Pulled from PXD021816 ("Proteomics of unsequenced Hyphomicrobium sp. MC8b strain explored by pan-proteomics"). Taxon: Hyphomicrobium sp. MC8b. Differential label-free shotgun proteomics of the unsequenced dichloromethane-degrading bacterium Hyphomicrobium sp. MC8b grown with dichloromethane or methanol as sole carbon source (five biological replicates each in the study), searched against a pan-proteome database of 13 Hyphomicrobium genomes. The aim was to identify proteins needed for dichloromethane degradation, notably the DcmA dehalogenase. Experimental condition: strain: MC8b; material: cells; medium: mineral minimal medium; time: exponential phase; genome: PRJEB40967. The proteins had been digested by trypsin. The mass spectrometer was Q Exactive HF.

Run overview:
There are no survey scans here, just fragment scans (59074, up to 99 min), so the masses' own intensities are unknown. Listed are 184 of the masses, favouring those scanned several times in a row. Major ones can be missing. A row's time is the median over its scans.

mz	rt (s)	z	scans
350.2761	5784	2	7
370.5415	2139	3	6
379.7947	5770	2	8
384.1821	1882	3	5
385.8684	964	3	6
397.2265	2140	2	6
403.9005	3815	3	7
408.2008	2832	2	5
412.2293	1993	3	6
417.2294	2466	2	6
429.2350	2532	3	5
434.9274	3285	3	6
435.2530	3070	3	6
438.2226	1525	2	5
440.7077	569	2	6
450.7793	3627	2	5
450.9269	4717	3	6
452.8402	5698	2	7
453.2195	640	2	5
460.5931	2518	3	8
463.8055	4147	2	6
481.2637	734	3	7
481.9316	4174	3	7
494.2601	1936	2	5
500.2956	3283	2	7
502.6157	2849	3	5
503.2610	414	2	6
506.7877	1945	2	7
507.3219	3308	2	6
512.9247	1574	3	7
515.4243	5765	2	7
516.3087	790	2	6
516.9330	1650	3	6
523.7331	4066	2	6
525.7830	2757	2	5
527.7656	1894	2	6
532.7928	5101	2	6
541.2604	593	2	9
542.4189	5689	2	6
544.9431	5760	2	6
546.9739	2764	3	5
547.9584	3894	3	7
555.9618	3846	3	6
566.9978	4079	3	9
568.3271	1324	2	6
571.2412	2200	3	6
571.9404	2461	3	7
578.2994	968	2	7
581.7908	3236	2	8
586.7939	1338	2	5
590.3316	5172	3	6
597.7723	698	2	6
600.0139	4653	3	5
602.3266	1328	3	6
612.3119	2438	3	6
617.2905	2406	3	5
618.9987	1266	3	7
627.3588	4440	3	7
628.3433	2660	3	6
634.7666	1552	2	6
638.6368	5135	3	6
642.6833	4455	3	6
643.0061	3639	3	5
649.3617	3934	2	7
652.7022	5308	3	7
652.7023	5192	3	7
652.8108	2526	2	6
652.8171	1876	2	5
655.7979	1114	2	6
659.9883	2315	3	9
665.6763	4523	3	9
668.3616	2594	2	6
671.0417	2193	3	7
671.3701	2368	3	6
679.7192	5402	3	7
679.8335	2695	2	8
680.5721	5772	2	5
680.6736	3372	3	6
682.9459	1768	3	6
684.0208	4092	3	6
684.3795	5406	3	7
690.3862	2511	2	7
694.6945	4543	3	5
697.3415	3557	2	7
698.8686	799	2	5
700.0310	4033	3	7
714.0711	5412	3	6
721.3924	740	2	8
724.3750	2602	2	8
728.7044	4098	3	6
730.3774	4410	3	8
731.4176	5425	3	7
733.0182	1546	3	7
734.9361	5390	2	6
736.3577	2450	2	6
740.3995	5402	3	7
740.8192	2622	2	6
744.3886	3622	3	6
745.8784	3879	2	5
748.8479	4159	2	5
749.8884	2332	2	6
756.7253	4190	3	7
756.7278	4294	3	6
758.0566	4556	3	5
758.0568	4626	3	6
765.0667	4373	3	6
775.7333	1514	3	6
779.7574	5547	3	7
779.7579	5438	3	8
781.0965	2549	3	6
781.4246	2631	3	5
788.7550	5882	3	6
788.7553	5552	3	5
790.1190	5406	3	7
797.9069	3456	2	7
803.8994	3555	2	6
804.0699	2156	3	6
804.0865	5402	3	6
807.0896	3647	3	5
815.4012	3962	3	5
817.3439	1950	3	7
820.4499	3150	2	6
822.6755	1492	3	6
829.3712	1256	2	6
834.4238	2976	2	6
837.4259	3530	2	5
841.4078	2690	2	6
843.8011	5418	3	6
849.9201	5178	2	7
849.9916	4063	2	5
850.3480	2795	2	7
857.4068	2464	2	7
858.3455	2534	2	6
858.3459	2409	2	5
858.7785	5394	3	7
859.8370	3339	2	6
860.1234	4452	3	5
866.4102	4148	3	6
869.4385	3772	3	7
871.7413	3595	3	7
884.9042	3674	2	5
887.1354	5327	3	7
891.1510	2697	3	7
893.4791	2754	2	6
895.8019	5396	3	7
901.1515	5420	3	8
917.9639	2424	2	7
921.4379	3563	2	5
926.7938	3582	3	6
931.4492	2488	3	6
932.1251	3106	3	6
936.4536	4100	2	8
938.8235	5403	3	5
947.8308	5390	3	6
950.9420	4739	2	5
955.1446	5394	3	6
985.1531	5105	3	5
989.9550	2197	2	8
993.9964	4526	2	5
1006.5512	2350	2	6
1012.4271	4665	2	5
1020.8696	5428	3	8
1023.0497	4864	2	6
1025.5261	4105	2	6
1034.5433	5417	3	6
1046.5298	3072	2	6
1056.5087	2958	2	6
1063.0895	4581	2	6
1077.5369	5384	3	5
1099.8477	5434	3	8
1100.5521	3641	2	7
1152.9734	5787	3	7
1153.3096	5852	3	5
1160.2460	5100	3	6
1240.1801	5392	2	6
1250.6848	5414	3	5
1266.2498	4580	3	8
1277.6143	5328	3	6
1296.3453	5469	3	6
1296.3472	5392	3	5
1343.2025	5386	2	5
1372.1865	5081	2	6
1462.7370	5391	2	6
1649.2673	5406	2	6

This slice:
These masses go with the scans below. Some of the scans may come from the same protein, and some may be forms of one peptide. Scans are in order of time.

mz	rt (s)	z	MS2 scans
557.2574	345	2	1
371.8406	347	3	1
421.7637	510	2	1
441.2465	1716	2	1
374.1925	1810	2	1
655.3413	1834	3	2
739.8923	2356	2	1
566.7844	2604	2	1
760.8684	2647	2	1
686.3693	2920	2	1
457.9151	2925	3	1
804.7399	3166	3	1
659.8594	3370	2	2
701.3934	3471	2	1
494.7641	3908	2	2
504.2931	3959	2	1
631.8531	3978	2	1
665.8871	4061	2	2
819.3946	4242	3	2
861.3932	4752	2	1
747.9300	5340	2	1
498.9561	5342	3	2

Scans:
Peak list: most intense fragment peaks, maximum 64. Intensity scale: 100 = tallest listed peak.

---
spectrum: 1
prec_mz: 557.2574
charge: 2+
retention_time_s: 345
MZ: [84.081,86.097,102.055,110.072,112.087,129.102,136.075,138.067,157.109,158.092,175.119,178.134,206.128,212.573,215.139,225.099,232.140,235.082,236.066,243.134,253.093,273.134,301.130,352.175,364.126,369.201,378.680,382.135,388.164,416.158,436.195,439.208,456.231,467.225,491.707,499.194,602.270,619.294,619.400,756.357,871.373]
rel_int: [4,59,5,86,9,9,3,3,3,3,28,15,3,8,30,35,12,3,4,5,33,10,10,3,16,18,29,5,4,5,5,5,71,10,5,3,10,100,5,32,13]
Rank 1: LEDHYSHGR
Est. probability: 0.99
Lower-ranked matches: none found
Protein: Cobaltochelatase subunit CobT (SAMN04488557_3144, A0A1I7NS18, Hyphomicrobium facile)
Ion assignments:
619.294: y5
110.072: imm H
456.231: y4
86.097: imm L/I
225.099: int(SH)
253.093: int(DH)
756.357: y6
215.139: a2
378.680: y6++
175.119: y1
369.201: y3
364.126: int(EDH-H2O)
871.373: y7
232.140: y2
602.270: y5-NH3
273.134: int(HY-CO)
301.130: int(HY)
112.087: imm R-NH3
491.707: y8-H2O++
382.135: int(EDH)
439.208: y4-NH3
436.195: y7++
243.134: b2
416.158: int(DHY)
102.055: imm E
388.164: int(HYS)
158.092: y1-NH3
352.175: y3-NH3
136.075: imm Y
157.109: y1-H2O

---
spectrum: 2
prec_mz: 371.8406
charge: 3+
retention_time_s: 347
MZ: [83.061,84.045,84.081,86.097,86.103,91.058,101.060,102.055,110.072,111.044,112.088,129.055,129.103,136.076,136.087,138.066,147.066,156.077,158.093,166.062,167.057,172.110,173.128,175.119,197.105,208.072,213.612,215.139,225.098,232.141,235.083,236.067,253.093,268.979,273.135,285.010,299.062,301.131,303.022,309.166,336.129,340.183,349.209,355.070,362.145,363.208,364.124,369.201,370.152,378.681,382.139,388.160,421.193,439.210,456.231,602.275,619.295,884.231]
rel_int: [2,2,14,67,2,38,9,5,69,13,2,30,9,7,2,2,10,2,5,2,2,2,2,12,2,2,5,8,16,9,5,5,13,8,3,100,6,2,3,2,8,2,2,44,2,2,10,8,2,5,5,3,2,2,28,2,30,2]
The same neutral mass as scan 1, in a different charge state and at about the same time. Shared peaks include scan 1's y1, y2, y3, y4, y5 and y6++.
Rank 1: LEDHYSHGR
Est. probability: 0.99
Lower-ranked matches: none found
Protein: Cobaltochelatase subunit CobT (SAMN04488557_3144, A0A1I7NS18, Hyphomicrobium facile)
Ion assignments:
110.072: imm H
86.097: imm L/I
619.295: y5
456.231: y4
175.119: y1
364.124: int(EDH-H2O)
232.141: y2
215.139: a2
369.201: y3
136.076: imm Y
102.055: imm E
158.093: y1-NH3
382.139: int(EDH)
378.681: y6++
388.160: int(HYS)
112.088: imm R-NH3
84.045: imm E-H2O
439.210: y4-NH3
370.152: int(HYS-H2O)
602.275: y5-NH3

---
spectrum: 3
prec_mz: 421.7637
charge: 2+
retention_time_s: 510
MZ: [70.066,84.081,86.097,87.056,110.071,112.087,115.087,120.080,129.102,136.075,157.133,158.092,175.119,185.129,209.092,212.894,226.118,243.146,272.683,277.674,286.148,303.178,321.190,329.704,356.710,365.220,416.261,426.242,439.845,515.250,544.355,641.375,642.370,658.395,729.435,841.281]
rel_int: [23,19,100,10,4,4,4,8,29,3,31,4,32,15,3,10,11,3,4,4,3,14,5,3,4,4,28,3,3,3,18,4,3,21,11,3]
Rank 1: LANKLQR
Est. probability: 0.99
Lower-ranked matches: none found
Protein: Cobaltochelatase subunit CobT (SAMN04488557_3144, A0A1I7NS18, Hyphomicrobium facile)
Ion assignments:
86.097: imm L/I
175.119: y1
157.133: a2
416.261: y3
658.395: y5
84.081: imm K-NH3
544.355: y4
185.129: b2
303.178: y2
729.435: y6
87.056: imm N
321.190: y5-NH3++
365.220: y6++
272.683: y4++
112.087: imm R-NH3
356.710: y6-NH3++
641.375: y5-NH3
158.092: y1-NH3
286.148: y2-NH3
329.704: y5++
243.146: int(NK)

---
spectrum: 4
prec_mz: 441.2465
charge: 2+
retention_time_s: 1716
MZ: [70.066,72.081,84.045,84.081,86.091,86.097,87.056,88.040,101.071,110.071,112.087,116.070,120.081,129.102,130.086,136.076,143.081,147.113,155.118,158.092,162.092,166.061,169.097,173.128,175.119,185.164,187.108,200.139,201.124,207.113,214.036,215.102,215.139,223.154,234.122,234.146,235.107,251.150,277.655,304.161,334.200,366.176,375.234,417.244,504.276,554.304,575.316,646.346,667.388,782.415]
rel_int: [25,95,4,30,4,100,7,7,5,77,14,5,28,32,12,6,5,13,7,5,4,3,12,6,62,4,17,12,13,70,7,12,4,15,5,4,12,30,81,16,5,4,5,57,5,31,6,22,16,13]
Rank 1: VDLHLER
Est. probability: 0.99
Lower-ranked matches: none found
Protein: Alcohol dehydrogenase (SAMN04488557_2242, A0A1I7NHR0, Hyphomicrobium facile)
Ion assignments:
86.097: imm L/I
72.081: imm V
277.655: y4++
110.071: imm H
175.119: y1
417.244: y3
554.304: y4
251.150: int(LH)
187.108: a2
304.161: y2
667.388: y5
223.154: int(LH-CO)
112.087: imm R-NH3
782.415: y6
215.102: b2
88.040: imm D
158.092: y1-NH3
334.200: y5++
366.176: int(DLH)
84.045: imm E-H2O

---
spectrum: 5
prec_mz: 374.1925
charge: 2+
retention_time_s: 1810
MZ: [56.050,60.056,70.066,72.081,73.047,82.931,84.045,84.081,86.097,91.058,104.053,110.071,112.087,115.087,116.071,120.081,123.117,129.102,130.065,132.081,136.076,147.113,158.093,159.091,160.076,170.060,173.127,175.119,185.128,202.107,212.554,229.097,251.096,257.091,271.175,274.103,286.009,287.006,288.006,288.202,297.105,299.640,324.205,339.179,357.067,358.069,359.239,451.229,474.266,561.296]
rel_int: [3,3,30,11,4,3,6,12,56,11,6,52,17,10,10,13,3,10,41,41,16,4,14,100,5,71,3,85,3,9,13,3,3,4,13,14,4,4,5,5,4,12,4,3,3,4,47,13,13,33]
Rank 1: unknown

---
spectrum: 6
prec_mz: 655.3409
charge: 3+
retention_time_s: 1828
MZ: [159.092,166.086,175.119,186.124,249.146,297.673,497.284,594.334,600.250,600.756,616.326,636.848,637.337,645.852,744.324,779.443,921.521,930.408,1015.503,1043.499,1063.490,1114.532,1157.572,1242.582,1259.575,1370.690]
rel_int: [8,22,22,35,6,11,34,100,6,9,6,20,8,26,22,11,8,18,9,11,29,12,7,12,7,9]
Rank 1: not identified

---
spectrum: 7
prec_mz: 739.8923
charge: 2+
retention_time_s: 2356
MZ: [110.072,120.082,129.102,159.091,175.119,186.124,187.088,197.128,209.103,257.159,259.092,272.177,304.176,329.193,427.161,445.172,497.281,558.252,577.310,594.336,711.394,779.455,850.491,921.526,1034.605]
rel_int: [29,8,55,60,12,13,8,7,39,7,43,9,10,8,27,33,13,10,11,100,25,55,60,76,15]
Rank 1: EEWLAAGKPPAPGR
Est. probability: 0.99
Lower-ranked matches: none found
Protein: a variant or close relative of Cobaltochelatase subunit CobT (SAMN04488557_3144, A0A1I7NS18, Hyphomicrobium facile)
Ion assignments:
594.336: y6
921.526: y10
850.491: y9
159.091: imm W
779.455: y8
259.092: b2
445.172: b3
427.161: b3-H2O
1034.605: y11
186.124: int(GK)
497.281: y5
175.119: y1
577.310: y6-NH3
558.252: b4
329.193: y3
257.159: int(AGK)

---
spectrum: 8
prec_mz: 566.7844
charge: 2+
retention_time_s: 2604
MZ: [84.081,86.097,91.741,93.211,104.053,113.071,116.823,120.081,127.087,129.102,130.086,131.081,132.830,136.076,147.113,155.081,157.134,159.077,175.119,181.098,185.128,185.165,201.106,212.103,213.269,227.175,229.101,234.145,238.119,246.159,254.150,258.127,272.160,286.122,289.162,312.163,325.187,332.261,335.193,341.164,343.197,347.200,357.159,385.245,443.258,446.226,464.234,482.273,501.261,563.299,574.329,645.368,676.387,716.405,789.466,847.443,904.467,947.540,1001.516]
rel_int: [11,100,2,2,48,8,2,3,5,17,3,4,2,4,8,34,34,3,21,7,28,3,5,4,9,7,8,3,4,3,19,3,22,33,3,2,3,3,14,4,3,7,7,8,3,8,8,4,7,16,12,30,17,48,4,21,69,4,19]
Rank 1: MPGMAANLTAR
Est. probability: 0.99
Lower-ranked matches: none found
Protein: Cobaltochelatase subunit CobT (SAMN04488557_3144, A0A1I7NS18, Hyphomicrobium facile)
Ion assignments:
86.097: imm L/I
904.467: y9
104.053: imm M
716.405: y7
155.081: int(PG)
286.122: b3
645.368: y6
175.119: y1
847.443: y8
1001.516: y10
574.329: y5
229.101: b2
357.159: int(PGMA)
501.261: y10++
347.200: y3
201.106: a2
127.087: int(PG-CO)
258.127: a3
246.159: y2
443.258: y4-NH3

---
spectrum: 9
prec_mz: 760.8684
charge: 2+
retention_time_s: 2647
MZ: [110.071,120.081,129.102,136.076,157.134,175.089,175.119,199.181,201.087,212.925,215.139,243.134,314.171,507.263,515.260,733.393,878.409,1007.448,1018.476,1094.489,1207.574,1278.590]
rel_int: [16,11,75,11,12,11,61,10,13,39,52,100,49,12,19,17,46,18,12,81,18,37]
Rank 1: LEALSENQEQFGR
Est. probability: 0.99
Lower-ranked matches: none found
Protein: Cobaltochelatase subunit CobT (SAMN04488557_3144, A0A1I7NS18, Hyphomicrobium facile)
Ion assignments:
243.134: b2
1094.489: y9
175.119: y1
215.139: a2
314.171: b3
878.409: y7
1278.590: y11
1207.574: y10
1007.448: y8
201.087: int(EA)
507.263: y4
120.081: imm F

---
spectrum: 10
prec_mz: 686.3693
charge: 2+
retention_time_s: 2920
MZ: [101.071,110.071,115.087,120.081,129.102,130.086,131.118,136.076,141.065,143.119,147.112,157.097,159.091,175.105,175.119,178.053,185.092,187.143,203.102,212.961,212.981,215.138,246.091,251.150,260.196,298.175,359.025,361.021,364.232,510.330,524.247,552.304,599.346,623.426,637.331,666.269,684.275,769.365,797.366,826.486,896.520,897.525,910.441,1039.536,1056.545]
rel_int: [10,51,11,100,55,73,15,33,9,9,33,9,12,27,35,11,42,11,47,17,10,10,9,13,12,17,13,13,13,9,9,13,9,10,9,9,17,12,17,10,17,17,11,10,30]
Rank 1: TTIC[Carbamidomethyl]GTDLHILK
Est. probability: 0.99
Lower-ranked matches: none found
Protein: Alcohol dehydrogenase (SAMN04488557_2242, A0A1I7NHR0, Hyphomicrobium facile)
Ion assignments:
130.086: y1-NH3
129.102: y1-H2O
110.071: imm H
203.102: b2
185.092: b2-H2O
147.112: y1
1056.545: y9
175.105: a2
897.525: y8 isotope
298.175: b3-H2O
896.520: y8
251.150: int(LH)
364.232: int(LHI)
260.196: y2
187.143: int(TI-CO)
215.138: int(TI)
623.426: y5

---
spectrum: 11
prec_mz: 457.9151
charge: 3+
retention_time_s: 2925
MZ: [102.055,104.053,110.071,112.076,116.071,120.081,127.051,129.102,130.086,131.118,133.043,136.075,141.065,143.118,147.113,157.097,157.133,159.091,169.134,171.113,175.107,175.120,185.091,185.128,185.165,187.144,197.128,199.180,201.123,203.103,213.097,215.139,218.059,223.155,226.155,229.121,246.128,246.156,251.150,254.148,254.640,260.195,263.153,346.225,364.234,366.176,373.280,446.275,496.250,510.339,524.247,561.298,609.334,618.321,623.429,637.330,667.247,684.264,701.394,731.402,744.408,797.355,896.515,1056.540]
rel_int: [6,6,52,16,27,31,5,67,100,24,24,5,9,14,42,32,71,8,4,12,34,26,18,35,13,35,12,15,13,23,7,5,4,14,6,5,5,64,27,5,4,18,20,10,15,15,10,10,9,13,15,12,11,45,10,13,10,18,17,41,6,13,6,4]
The same neutral mass as scan 10, at another charge and at about the same time. Recurring here: scan 10's b2, y1, y2, y5, y8 and y9.
Rank 1: TTIC[Carbamidomethyl]GTDLHILK
Est. probability: 0.99
Lower-ranked matches: none found
Protein: Alcohol dehydrogenase (SAMN04488557_2242, A0A1I7NHR0, Hyphomicrobium facile)
Ion assignments:
130.086: y1-NH3
129.102: y1-H2O
110.071: imm H
147.113: y1
187.144: y3++
175.107: a2
133.043: imm C(cam)
203.103: b2
260.195: y2
185.091: b2-H2O
366.176: int(DLH)
364.234: int(LHI)
510.339: y4
373.280: y3
623.429: y5
896.515: y8
1056.540: y9

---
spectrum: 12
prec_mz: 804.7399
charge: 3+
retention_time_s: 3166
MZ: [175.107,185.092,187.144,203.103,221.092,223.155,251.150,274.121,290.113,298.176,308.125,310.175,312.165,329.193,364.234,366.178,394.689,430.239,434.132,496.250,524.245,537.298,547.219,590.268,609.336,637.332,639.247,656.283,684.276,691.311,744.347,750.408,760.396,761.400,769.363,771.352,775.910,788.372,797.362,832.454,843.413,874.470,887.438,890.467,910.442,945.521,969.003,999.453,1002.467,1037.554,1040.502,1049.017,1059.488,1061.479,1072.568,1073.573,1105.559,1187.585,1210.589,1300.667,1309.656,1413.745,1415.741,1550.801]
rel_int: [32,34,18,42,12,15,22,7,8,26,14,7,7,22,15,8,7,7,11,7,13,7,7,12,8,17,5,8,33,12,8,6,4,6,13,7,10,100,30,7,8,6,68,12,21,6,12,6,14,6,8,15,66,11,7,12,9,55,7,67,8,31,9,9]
Rank 1: TTIC[Carbamidomethyl]GTDLHILKGDVPTC[Carbamidomethyl]SPGR[Methyl]
Est. probability: 0.30
Lower-ranked matches: none found
Protein: Alcohol dehydrogenase (SAMN04488557_2242, A0A1I7NHR0, Hyphomicrobium facile), if the peptide is right
Ion assignments:
788.372: y7
887.438: y8
1300.667: y12
1059.488: y10
1187.585: y11
203.103: b2
185.092: b2-H2O
175.107: a2
1413.745: y13
298.176: b3-H2O
251.150: int(LH)
1049.017: y19++
223.155: int(LH-CO)
364.234: int(LHI)
1002.467: y9
691.311: y6
969.003: y18++
590.268: y5
434.132: int(C[Carbamidomethyl]GTD)
775.910: y14++
1550.801: y14
1105.559: y20++
1040.502: y19-NH3++
366.178: int(DLH)
394.689: y7++
832.454: y15++
430.239: y4
771.352: y7-NH3
274.121: int(IC[Carbamidomethyl])
999.453: b9

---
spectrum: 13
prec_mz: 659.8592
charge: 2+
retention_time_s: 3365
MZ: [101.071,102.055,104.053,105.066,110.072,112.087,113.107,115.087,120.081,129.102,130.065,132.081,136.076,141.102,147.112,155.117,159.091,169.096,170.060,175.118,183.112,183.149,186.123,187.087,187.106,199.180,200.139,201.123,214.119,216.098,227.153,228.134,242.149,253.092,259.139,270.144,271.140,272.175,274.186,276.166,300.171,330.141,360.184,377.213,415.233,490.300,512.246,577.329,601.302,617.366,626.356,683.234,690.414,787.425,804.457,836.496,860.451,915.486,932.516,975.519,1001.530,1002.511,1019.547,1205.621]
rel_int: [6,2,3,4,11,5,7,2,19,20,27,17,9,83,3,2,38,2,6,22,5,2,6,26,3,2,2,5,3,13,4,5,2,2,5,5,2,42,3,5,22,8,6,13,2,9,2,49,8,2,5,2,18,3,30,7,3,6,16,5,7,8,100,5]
Rank 1: LWSQNISITTR
Est. probability: 0.99
Lower-ranked matches: none found
Protein: Alcohol dehydrogenase (SAMN04488557_2242, A0A1I7NHR0, Hyphomicrobium facile)
Ion assignments:
1019.547: y9
577.329: y5
272.175: a2
159.091: imm W
804.457: y7
300.171: b2
175.118: y1
690.414: y6
932.516: y8
216.098: int(SQ)
377.213: y3
490.300: y4
330.141: int(SQN)
1002.511: y9-NH3
1001.530: y9-H2O
101.071: imm Q
360.184: y3-NH3
915.486: y8-NH3
228.134: int(NI)
259.139: y2-NH3
112.087: imm R-NH3
201.123: int(IS)
276.166: y2
183.112: int(IS-H2O)
1205.621: y10
787.425: y7-NH3
200.139: int(NI-CO)

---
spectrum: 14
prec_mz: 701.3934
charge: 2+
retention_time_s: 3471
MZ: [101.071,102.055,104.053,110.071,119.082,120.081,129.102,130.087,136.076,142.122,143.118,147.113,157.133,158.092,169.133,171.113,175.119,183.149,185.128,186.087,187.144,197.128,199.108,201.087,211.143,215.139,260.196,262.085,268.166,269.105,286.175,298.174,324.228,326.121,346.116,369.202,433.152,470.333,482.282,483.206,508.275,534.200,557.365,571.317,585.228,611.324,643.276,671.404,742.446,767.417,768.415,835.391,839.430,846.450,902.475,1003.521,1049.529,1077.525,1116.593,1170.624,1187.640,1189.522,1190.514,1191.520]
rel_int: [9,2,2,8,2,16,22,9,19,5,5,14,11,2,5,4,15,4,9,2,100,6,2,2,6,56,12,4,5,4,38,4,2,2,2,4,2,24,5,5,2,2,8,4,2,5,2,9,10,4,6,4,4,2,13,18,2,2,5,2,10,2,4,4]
Rank 1: TIALSC[Propionamide]ANSPILK
Est. probability: 0.75
Lower-ranked matches: none found
Ion assignments:
187.144: a2
215.139: b2
286.175: b3
470.333: y4
129.102: y1-H2O
1003.521: y9
147.113: y1
260.196: y2
157.133: int(IA-CO)
742.446: y7
1187.640: y11
130.087: y1-NH3
185.128: int(IA)
671.404: y6
557.365: y5
197.128: b2-H2O
211.143: int(PI)
268.166: b3-H2O
183.149: int(PI-CO)
262.085: int(SC[Propionamide])
298.174: int(SPI)
324.228: int(PIL)
158.092: int(AN-CO)
186.087: int(AN)
1170.624: y11-NH3

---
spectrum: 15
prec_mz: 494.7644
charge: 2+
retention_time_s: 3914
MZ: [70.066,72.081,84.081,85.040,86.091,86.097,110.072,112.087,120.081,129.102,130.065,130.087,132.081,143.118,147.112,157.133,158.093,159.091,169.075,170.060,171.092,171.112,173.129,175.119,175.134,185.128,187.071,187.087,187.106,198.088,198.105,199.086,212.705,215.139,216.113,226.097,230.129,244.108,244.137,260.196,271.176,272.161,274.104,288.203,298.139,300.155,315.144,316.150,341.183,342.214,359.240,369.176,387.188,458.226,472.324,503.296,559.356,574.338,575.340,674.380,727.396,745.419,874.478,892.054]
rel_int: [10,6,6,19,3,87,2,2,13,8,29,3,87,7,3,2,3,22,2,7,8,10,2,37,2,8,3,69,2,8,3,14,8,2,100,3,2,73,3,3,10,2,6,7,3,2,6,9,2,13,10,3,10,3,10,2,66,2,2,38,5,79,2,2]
Rank 1: GWADSLALR
Est. probability: 0.99
Lower-ranked matches: none found
Protein: Cobaltochelatase subunit CobT (SAMN04488557_3144, A0A1I7NS18, Hyphomicrobium facile)
Ion assignments:
216.113: a2
86.097: imm L/I
745.419: y7
244.108: b2
559.356: y5
674.380: y6
175.119: y1
159.091: imm W
342.214: y3-NH3
271.176: y2-NH3
359.240: y3
472.324: y4
387.188: int(ADSL)
316.150: int(DSL)
185.128: int(LA)
288.203: y2
315.144: b3
274.104: int(ADS)
298.139: int(DSL-H2O)
158.093: y1-NH3
187.071: int(AD)
226.097: b2-H2O
157.133: int(LA-CO)
112.087: imm R-NH3
272.161: int(SLA)

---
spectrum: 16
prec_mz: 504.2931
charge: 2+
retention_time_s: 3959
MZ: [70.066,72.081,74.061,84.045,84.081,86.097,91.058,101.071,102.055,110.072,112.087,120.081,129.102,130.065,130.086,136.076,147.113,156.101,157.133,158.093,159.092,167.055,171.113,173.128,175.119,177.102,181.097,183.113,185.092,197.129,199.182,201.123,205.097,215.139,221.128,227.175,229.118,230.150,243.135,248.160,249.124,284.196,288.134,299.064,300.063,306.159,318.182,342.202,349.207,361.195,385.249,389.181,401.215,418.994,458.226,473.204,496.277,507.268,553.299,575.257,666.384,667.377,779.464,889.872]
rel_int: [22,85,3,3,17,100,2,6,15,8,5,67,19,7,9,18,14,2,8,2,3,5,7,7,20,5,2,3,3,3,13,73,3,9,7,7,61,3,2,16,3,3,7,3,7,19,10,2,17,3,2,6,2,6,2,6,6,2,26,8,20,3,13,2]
Rank 1: VEILGFTTK
Est. probability: 0.99
Lower-ranked matches: none found
Protein: Cobaltochelatase subunit CobT (SAMN04488557_3144, A0A1I7NS18, Hyphomicrobium facile)
Ion assignments:
86.097: imm L/I
72.081: imm V
201.123: a2
120.081: imm F
229.118: b2
553.299: y5
666.384: y6
129.102: y1-H2O
84.081: imm K-NH3
349.207: y3
248.160: y2
102.055: imm E
147.113: y1
199.182: int(IL-CO)
779.464: y7
318.182: int(LGF)
215.139: int(EI-CO)
130.086: y1-NH3
227.175: int(IL)
171.113: int(LG)
221.128: int(FT-CO)
496.277: y4
177.102: int(GF-CO)
205.097: int(GF)
230.150: y2-H2O
249.124: int(FT)
74.061: imm T
84.045: imm E-H2O
284.196: int(ILG)
342.202: b3
243.135: int(EI)

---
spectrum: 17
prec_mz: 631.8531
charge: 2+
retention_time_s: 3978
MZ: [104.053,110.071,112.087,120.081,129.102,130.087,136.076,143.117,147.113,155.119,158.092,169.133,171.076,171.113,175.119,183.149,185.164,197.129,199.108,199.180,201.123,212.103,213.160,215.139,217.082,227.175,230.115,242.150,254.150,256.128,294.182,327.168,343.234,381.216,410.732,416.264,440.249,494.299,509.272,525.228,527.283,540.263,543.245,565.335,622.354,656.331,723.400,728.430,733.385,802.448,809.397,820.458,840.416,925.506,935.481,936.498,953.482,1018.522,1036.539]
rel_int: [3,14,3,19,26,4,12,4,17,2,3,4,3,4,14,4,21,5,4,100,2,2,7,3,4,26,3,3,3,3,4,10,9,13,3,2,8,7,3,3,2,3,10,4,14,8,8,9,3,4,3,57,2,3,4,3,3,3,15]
Rank 1: IITDPTGALSFK
Est. probability: 0.99
Lower-ranked matches: none found
Protein: Cobaltochelatase subunit CobT (SAMN04488557_3144, A0A1I7NS18, Hyphomicrobium facile)
Ion assignments:
199.180: a2
820.458: y8
129.102: y1-H2O
227.175: b2
120.081: imm F
147.113: y1
1036.539: y10
622.354: y6
381.216: y3
327.168: int(PTGA)
440.249: int(PTGAL)
723.400: y7
494.299: y4
197.129: int(IT-H2O)
199.108: int(PT)
130.087: y1-NH3
217.082: int(TD)
935.481: y9
171.113: int(PT-CO)
294.182: y2
802.448: y8-H2O
565.335: y5
256.128: int(PTG)
215.139: int(IT)
1018.522: y10-H2O
410.732: y8++
242.150: int(GAL)
230.115: int(TGA)
527.283: int(PTGALS)
201.123: int(LS)
212.103: int(TGA-H2O)

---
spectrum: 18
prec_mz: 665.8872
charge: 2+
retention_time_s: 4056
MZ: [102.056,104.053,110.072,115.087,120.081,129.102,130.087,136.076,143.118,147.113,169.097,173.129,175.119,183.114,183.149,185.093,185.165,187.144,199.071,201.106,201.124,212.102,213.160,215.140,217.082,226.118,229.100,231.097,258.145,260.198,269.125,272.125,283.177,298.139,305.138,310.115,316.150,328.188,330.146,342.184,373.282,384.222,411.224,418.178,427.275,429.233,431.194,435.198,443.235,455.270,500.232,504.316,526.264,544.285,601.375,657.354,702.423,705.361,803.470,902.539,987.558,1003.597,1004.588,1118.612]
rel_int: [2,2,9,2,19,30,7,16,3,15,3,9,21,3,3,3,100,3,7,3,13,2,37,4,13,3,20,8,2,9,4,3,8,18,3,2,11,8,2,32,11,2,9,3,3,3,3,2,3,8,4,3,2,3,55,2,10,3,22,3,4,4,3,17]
Rank 1: LVDTVTTPMLLK
Est. probability: 0.99
Lower-ranked matches: none found
Protein: Alcohol dehydrogenase (SAMN04488557_2242, A0A1I7NHR0, Hyphomicrobium facile)
Ion assignments:
185.165: a2
601.375: y5
213.160: b2
342.184: int(PML)
129.102: y1-H2O
803.470: y7
229.100: int(PM)
298.139: int(VDT-H2O)
1118.612: y10
147.113: y1
201.124: int(TV)
217.082: int(DT)
373.282: y3
316.150: int(VDT)
702.423: y6
411.224: b4-H2O
173.129: int(TV-CO)
260.198: y2
328.188: b3
455.270: int(PMLL)
130.087: y1-NH3
199.071: int(DT-H2O)
201.106: int(PM-CO)
902.539: y8
431.194: int(TTPM)
443.235: int(TPML)
429.233: b4
183.114: int(TV-H2O)
104.053: imm M
330.146: int(TPM)

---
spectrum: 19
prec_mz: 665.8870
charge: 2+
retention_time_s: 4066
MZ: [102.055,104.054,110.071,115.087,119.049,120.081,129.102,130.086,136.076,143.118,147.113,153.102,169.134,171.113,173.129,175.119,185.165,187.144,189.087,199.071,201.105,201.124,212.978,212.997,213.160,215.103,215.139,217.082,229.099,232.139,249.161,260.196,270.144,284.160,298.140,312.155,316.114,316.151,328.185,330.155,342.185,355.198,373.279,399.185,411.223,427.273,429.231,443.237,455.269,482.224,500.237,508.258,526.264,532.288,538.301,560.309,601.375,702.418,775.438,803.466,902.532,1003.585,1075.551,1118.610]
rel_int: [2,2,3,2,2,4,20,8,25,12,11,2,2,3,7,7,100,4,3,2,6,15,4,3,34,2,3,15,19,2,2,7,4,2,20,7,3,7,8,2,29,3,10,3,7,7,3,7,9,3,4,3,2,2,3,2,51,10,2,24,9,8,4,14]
Same precursor as scan 18 and at about the same time. Shared peaks include that scan's y1, y2, y3, y5, y6, y7, y8 and y10.
Rank 1: LVDTVTTPMLLK
Est. probability: 0.99
Lower-ranked matches: none found
Protein: Alcohol dehydrogenase (SAMN04488557_2242, A0A1I7NHR0, Hyphomicrobium facile)
Ion assignments:
185.165: a2
601.375: y5
213.160: b2
342.185: int(PML)
803.466: y7
298.140: int(VDT-H2O)
129.102: y1-H2O
229.099: int(PM)
217.082: int(DT)
201.124: int(TV)
1118.610: y10
147.113: y1
702.418: y6
373.279: y3
902.532: y8
455.269: int(PMLL)
328.185: b3
130.086: y1-NH3
1003.585: y9
173.129: int(TV-CO)
260.196: y2
411.223: b4-H2O
316.151: int(VDT)
201.105: int(PM-CO)
189.087: int(DT-CO)
429.231: b4
215.103: int(VD)
199.071: int(DT-H2O)
104.054: imm M

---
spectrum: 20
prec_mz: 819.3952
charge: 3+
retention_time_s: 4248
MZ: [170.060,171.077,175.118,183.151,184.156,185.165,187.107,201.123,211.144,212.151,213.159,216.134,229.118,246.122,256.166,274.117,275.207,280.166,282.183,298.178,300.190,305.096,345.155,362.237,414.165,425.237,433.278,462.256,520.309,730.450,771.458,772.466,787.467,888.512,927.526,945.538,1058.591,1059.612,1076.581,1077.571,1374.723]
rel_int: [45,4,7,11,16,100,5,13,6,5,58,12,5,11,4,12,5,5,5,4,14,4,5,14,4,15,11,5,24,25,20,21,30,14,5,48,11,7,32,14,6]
Rank 1: no peptide assigned

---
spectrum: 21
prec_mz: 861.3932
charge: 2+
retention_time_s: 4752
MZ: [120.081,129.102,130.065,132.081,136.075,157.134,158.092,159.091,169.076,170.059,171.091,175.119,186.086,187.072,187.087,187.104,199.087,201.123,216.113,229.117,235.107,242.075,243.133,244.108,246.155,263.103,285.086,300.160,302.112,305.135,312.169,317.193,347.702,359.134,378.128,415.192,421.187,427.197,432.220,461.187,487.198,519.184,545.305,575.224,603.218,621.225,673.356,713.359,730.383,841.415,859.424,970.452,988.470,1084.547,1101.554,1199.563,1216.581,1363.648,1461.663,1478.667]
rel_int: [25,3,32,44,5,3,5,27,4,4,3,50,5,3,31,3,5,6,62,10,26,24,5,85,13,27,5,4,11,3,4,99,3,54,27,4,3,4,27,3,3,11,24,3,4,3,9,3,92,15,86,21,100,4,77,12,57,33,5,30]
Rank 1: GWDFDLEEGQLDAAR
Est. probability: 0.99
Lower-ranked matches: none found
Protein: Cobaltochelatase subunit CobT (SAMN04488557_3144, A0A1I7NS18, Hyphomicrobium facile)
Ion assignments:
988.470: y9
317.193: y3
730.383: y7
859.424: y8
244.108: b2
1101.554: y10
216.113: a2
1216.581: y11
359.134: b3
175.119: y1
1363.648: y12
1478.667: y13
378.128: int(DFD)
159.091: imm W
263.103: int(DF)
432.220: y4
235.107: int(DF-CO)
120.081: imm F
545.305: y5
970.452: y9-H2O
841.415: y8-H2O
246.155: y2
1199.563: y11-NH3
302.112: int(WD)
229.117: int(DL)
673.356: y6
201.123: int(DL-CO)
186.086: int(GQ)
243.133: int(LE)
158.092: y1-NH3
603.218: b5-H2O
415.192: y4-NH3
713.359: y7-NH3
621.225: b5
187.072: int(EG)

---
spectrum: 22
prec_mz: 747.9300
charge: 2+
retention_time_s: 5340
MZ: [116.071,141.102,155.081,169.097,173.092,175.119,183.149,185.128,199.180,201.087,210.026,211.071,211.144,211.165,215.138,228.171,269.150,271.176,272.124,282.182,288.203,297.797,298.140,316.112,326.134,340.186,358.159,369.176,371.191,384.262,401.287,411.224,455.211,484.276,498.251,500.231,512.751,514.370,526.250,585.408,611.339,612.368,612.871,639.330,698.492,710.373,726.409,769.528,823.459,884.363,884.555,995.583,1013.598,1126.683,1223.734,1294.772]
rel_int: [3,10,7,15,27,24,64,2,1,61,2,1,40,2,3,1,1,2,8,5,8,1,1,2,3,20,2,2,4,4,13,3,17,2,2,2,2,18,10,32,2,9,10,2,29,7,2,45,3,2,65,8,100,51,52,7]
Rank 1: AEAPLEDALALLIR
Est. probability: 0.99
Lower-ranked matches: none found
Protein: Cobaltochelatase subunit CobT (SAMN04488557_3144, A0A1I7NS18, Hyphomicrobium facile)
Ion assignments:
1013.598: y9
884.555: y8
183.149: int(PL-CO)
201.087: b2
1223.734: y11
1126.683: y10
769.528: y7
211.144: int(PL)
585.408: y5
698.492: y6
173.092: a2
175.119: y1
340.186: int(PLE)
514.370: y4
455.211: int(PLED)
169.097: int(AP)
401.287: y3
141.102: int(AP-CO)
526.250: int(PLEDA)
612.871: y11++ isotope
612.368: y11++
995.583: y9-H2O
272.124: b3
288.203: y2
1294.772: y12
282.182: int(APL)
371.191: int(DALA)
384.262: y3-NH3
411.224: int(EAPL)
271.176: y2-NH3
369.176: b4
358.159: int(LED)
316.112: int(EDA)
639.330: int(PLEDAL)
185.128: int(AL)
298.140: int(EAP)

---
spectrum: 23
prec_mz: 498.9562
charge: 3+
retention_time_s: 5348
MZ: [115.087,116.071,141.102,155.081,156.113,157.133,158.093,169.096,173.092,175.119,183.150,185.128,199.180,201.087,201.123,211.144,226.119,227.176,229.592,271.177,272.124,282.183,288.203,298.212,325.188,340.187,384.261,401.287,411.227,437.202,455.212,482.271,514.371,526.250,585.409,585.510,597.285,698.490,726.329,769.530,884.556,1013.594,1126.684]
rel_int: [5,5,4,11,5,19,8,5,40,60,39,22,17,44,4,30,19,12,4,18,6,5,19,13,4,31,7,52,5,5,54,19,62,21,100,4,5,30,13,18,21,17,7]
The same neutral mass as scan 22, at another charge and at about the same time. Shared peaks include that scan's y3, y4, y5, y6, y7, y8, y9 and y10.
Rank 1: AEAPLEDALALLIR
Est. probability: 0.99
Lower-ranked matches: none found
Protein: Cobaltochelatase subunit CobT (SAMN04488557_3144, A0A1I7NS18, Hyphomicrobium facile)
Ion assignments:
585.409: y5
514.371: y4
175.119: y1
455.212: int(PLED)
401.287: y3
201.087: b2
173.092: a2
183.150: int(PL-CO)
340.187: int(PLE)
698.490: y6
211.144: int(PL)
185.128: int(AL)
884.556: y8
526.250: int(PLEDA)
288.203: y2
157.133: int(AL-CO)
271.177: y2-NH3
769.530: y7
199.180: int(LL-CO)
1013.594: y9
298.212: int(LAL)
726.329: b7
227.176: int(LL)
158.093: y1-NH3
1126.684: y10
384.261: y3-NH3
272.124: b3
169.096: int(AP)
411.227: int(EAPL)
282.183: int(APL)
141.102: int(AP-CO)

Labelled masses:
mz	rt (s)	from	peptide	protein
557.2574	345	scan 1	LEDHYSHGR	Cobaltochelatase subunit CobT (A0A1I7NS18)
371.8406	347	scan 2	LEDHYSHGR	Cobaltochelatase subunit CobT (A0A1I7NS18)
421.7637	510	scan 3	LANKLQR	Cobaltochelatase subunit CobT (A0A1I7NS18)
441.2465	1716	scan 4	VDLHLER	Alcohol dehydrogenase (A0A1I7NHR0)
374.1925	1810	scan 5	unlabelled	-
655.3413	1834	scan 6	unlabelled	-
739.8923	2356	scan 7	EEWLAAGKPPAPGR	a variant or close relative of Cobaltochelatase subunit CobT (A0A1I7NS18)
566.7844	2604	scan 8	MPGMAANLTAR	Cobaltochelatase subunit CobT (A0A1I7NS18)
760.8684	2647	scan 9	LEALSENQEQFGR	Cobaltochelatase subunit CobT (A0A1I7NS18)
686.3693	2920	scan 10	TTIC[Carbamidomethyl]GTDLHILK	Alcohol dehydrogenase (A0A1I7NHR0)
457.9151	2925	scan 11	TTIC[Carbamidomethyl]GTDLHILK	Alcohol dehydrogenase (A0A1I7NHR0)
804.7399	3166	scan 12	TTIC[Carbamidomethyl]GTDLHILKGDVPTC[Carbamidomethyl]SPGR[Methyl] (only a guess)	Alcohol dehydrogenase (A0A1I7NHR0), if the peptide is right
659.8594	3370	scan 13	LWSQNISITTR	Alcohol dehydrogenase (A0A1I7NHR0)
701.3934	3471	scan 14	TIALSC[Propionamide]ANSPILK (uncertain)	-
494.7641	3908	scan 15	GWADSLALR	Cobaltochelatase subunit CobT (A0A1I7NS18)
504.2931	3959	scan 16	VEILGFTTK	Cobaltochelatase subunit CobT (A0A1I7NS18)
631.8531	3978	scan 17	IITDPTGALSFK	Cobaltochelatase subunit CobT (A0A1I7NS18)
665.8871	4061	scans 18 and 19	LVDTVTTPMLLK	Alcohol dehydrogenase (A0A1I7NHR0)
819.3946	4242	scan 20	unlabelled	-
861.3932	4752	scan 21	GWDFDLEEGQLDAAR	Cobaltochelatase subunit CobT (A0A1I7NS18)
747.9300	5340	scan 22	AEAPLEDALALLIR	Cobaltochelatase subunit CobT (A0A1I7NS18)
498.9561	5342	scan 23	AEAPLEDALALLIR	Cobaltochelatase subunit CobT (A0A1I7NS18)

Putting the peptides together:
- Scans 1, 2, 3, 7, 8, 9, 15, 16, 17, 21, 22 and 23: 10 peptides of Cobaltochelatase subunit CobT (SAMN04488557_3144, A0A1I7NS18, Hyphomicrobium facile) or of its close relatives.
- Scans 4, 10, 11, 13, 18 and 19: 4 peptides of Alcohol dehydrogenase (SAMN04488557_2242, A0A1I7NHR0, Hyphomicrobium facile). These scans cover residues 35-46 and 272-301 of its 345 residues. Scan 12 may belong here too.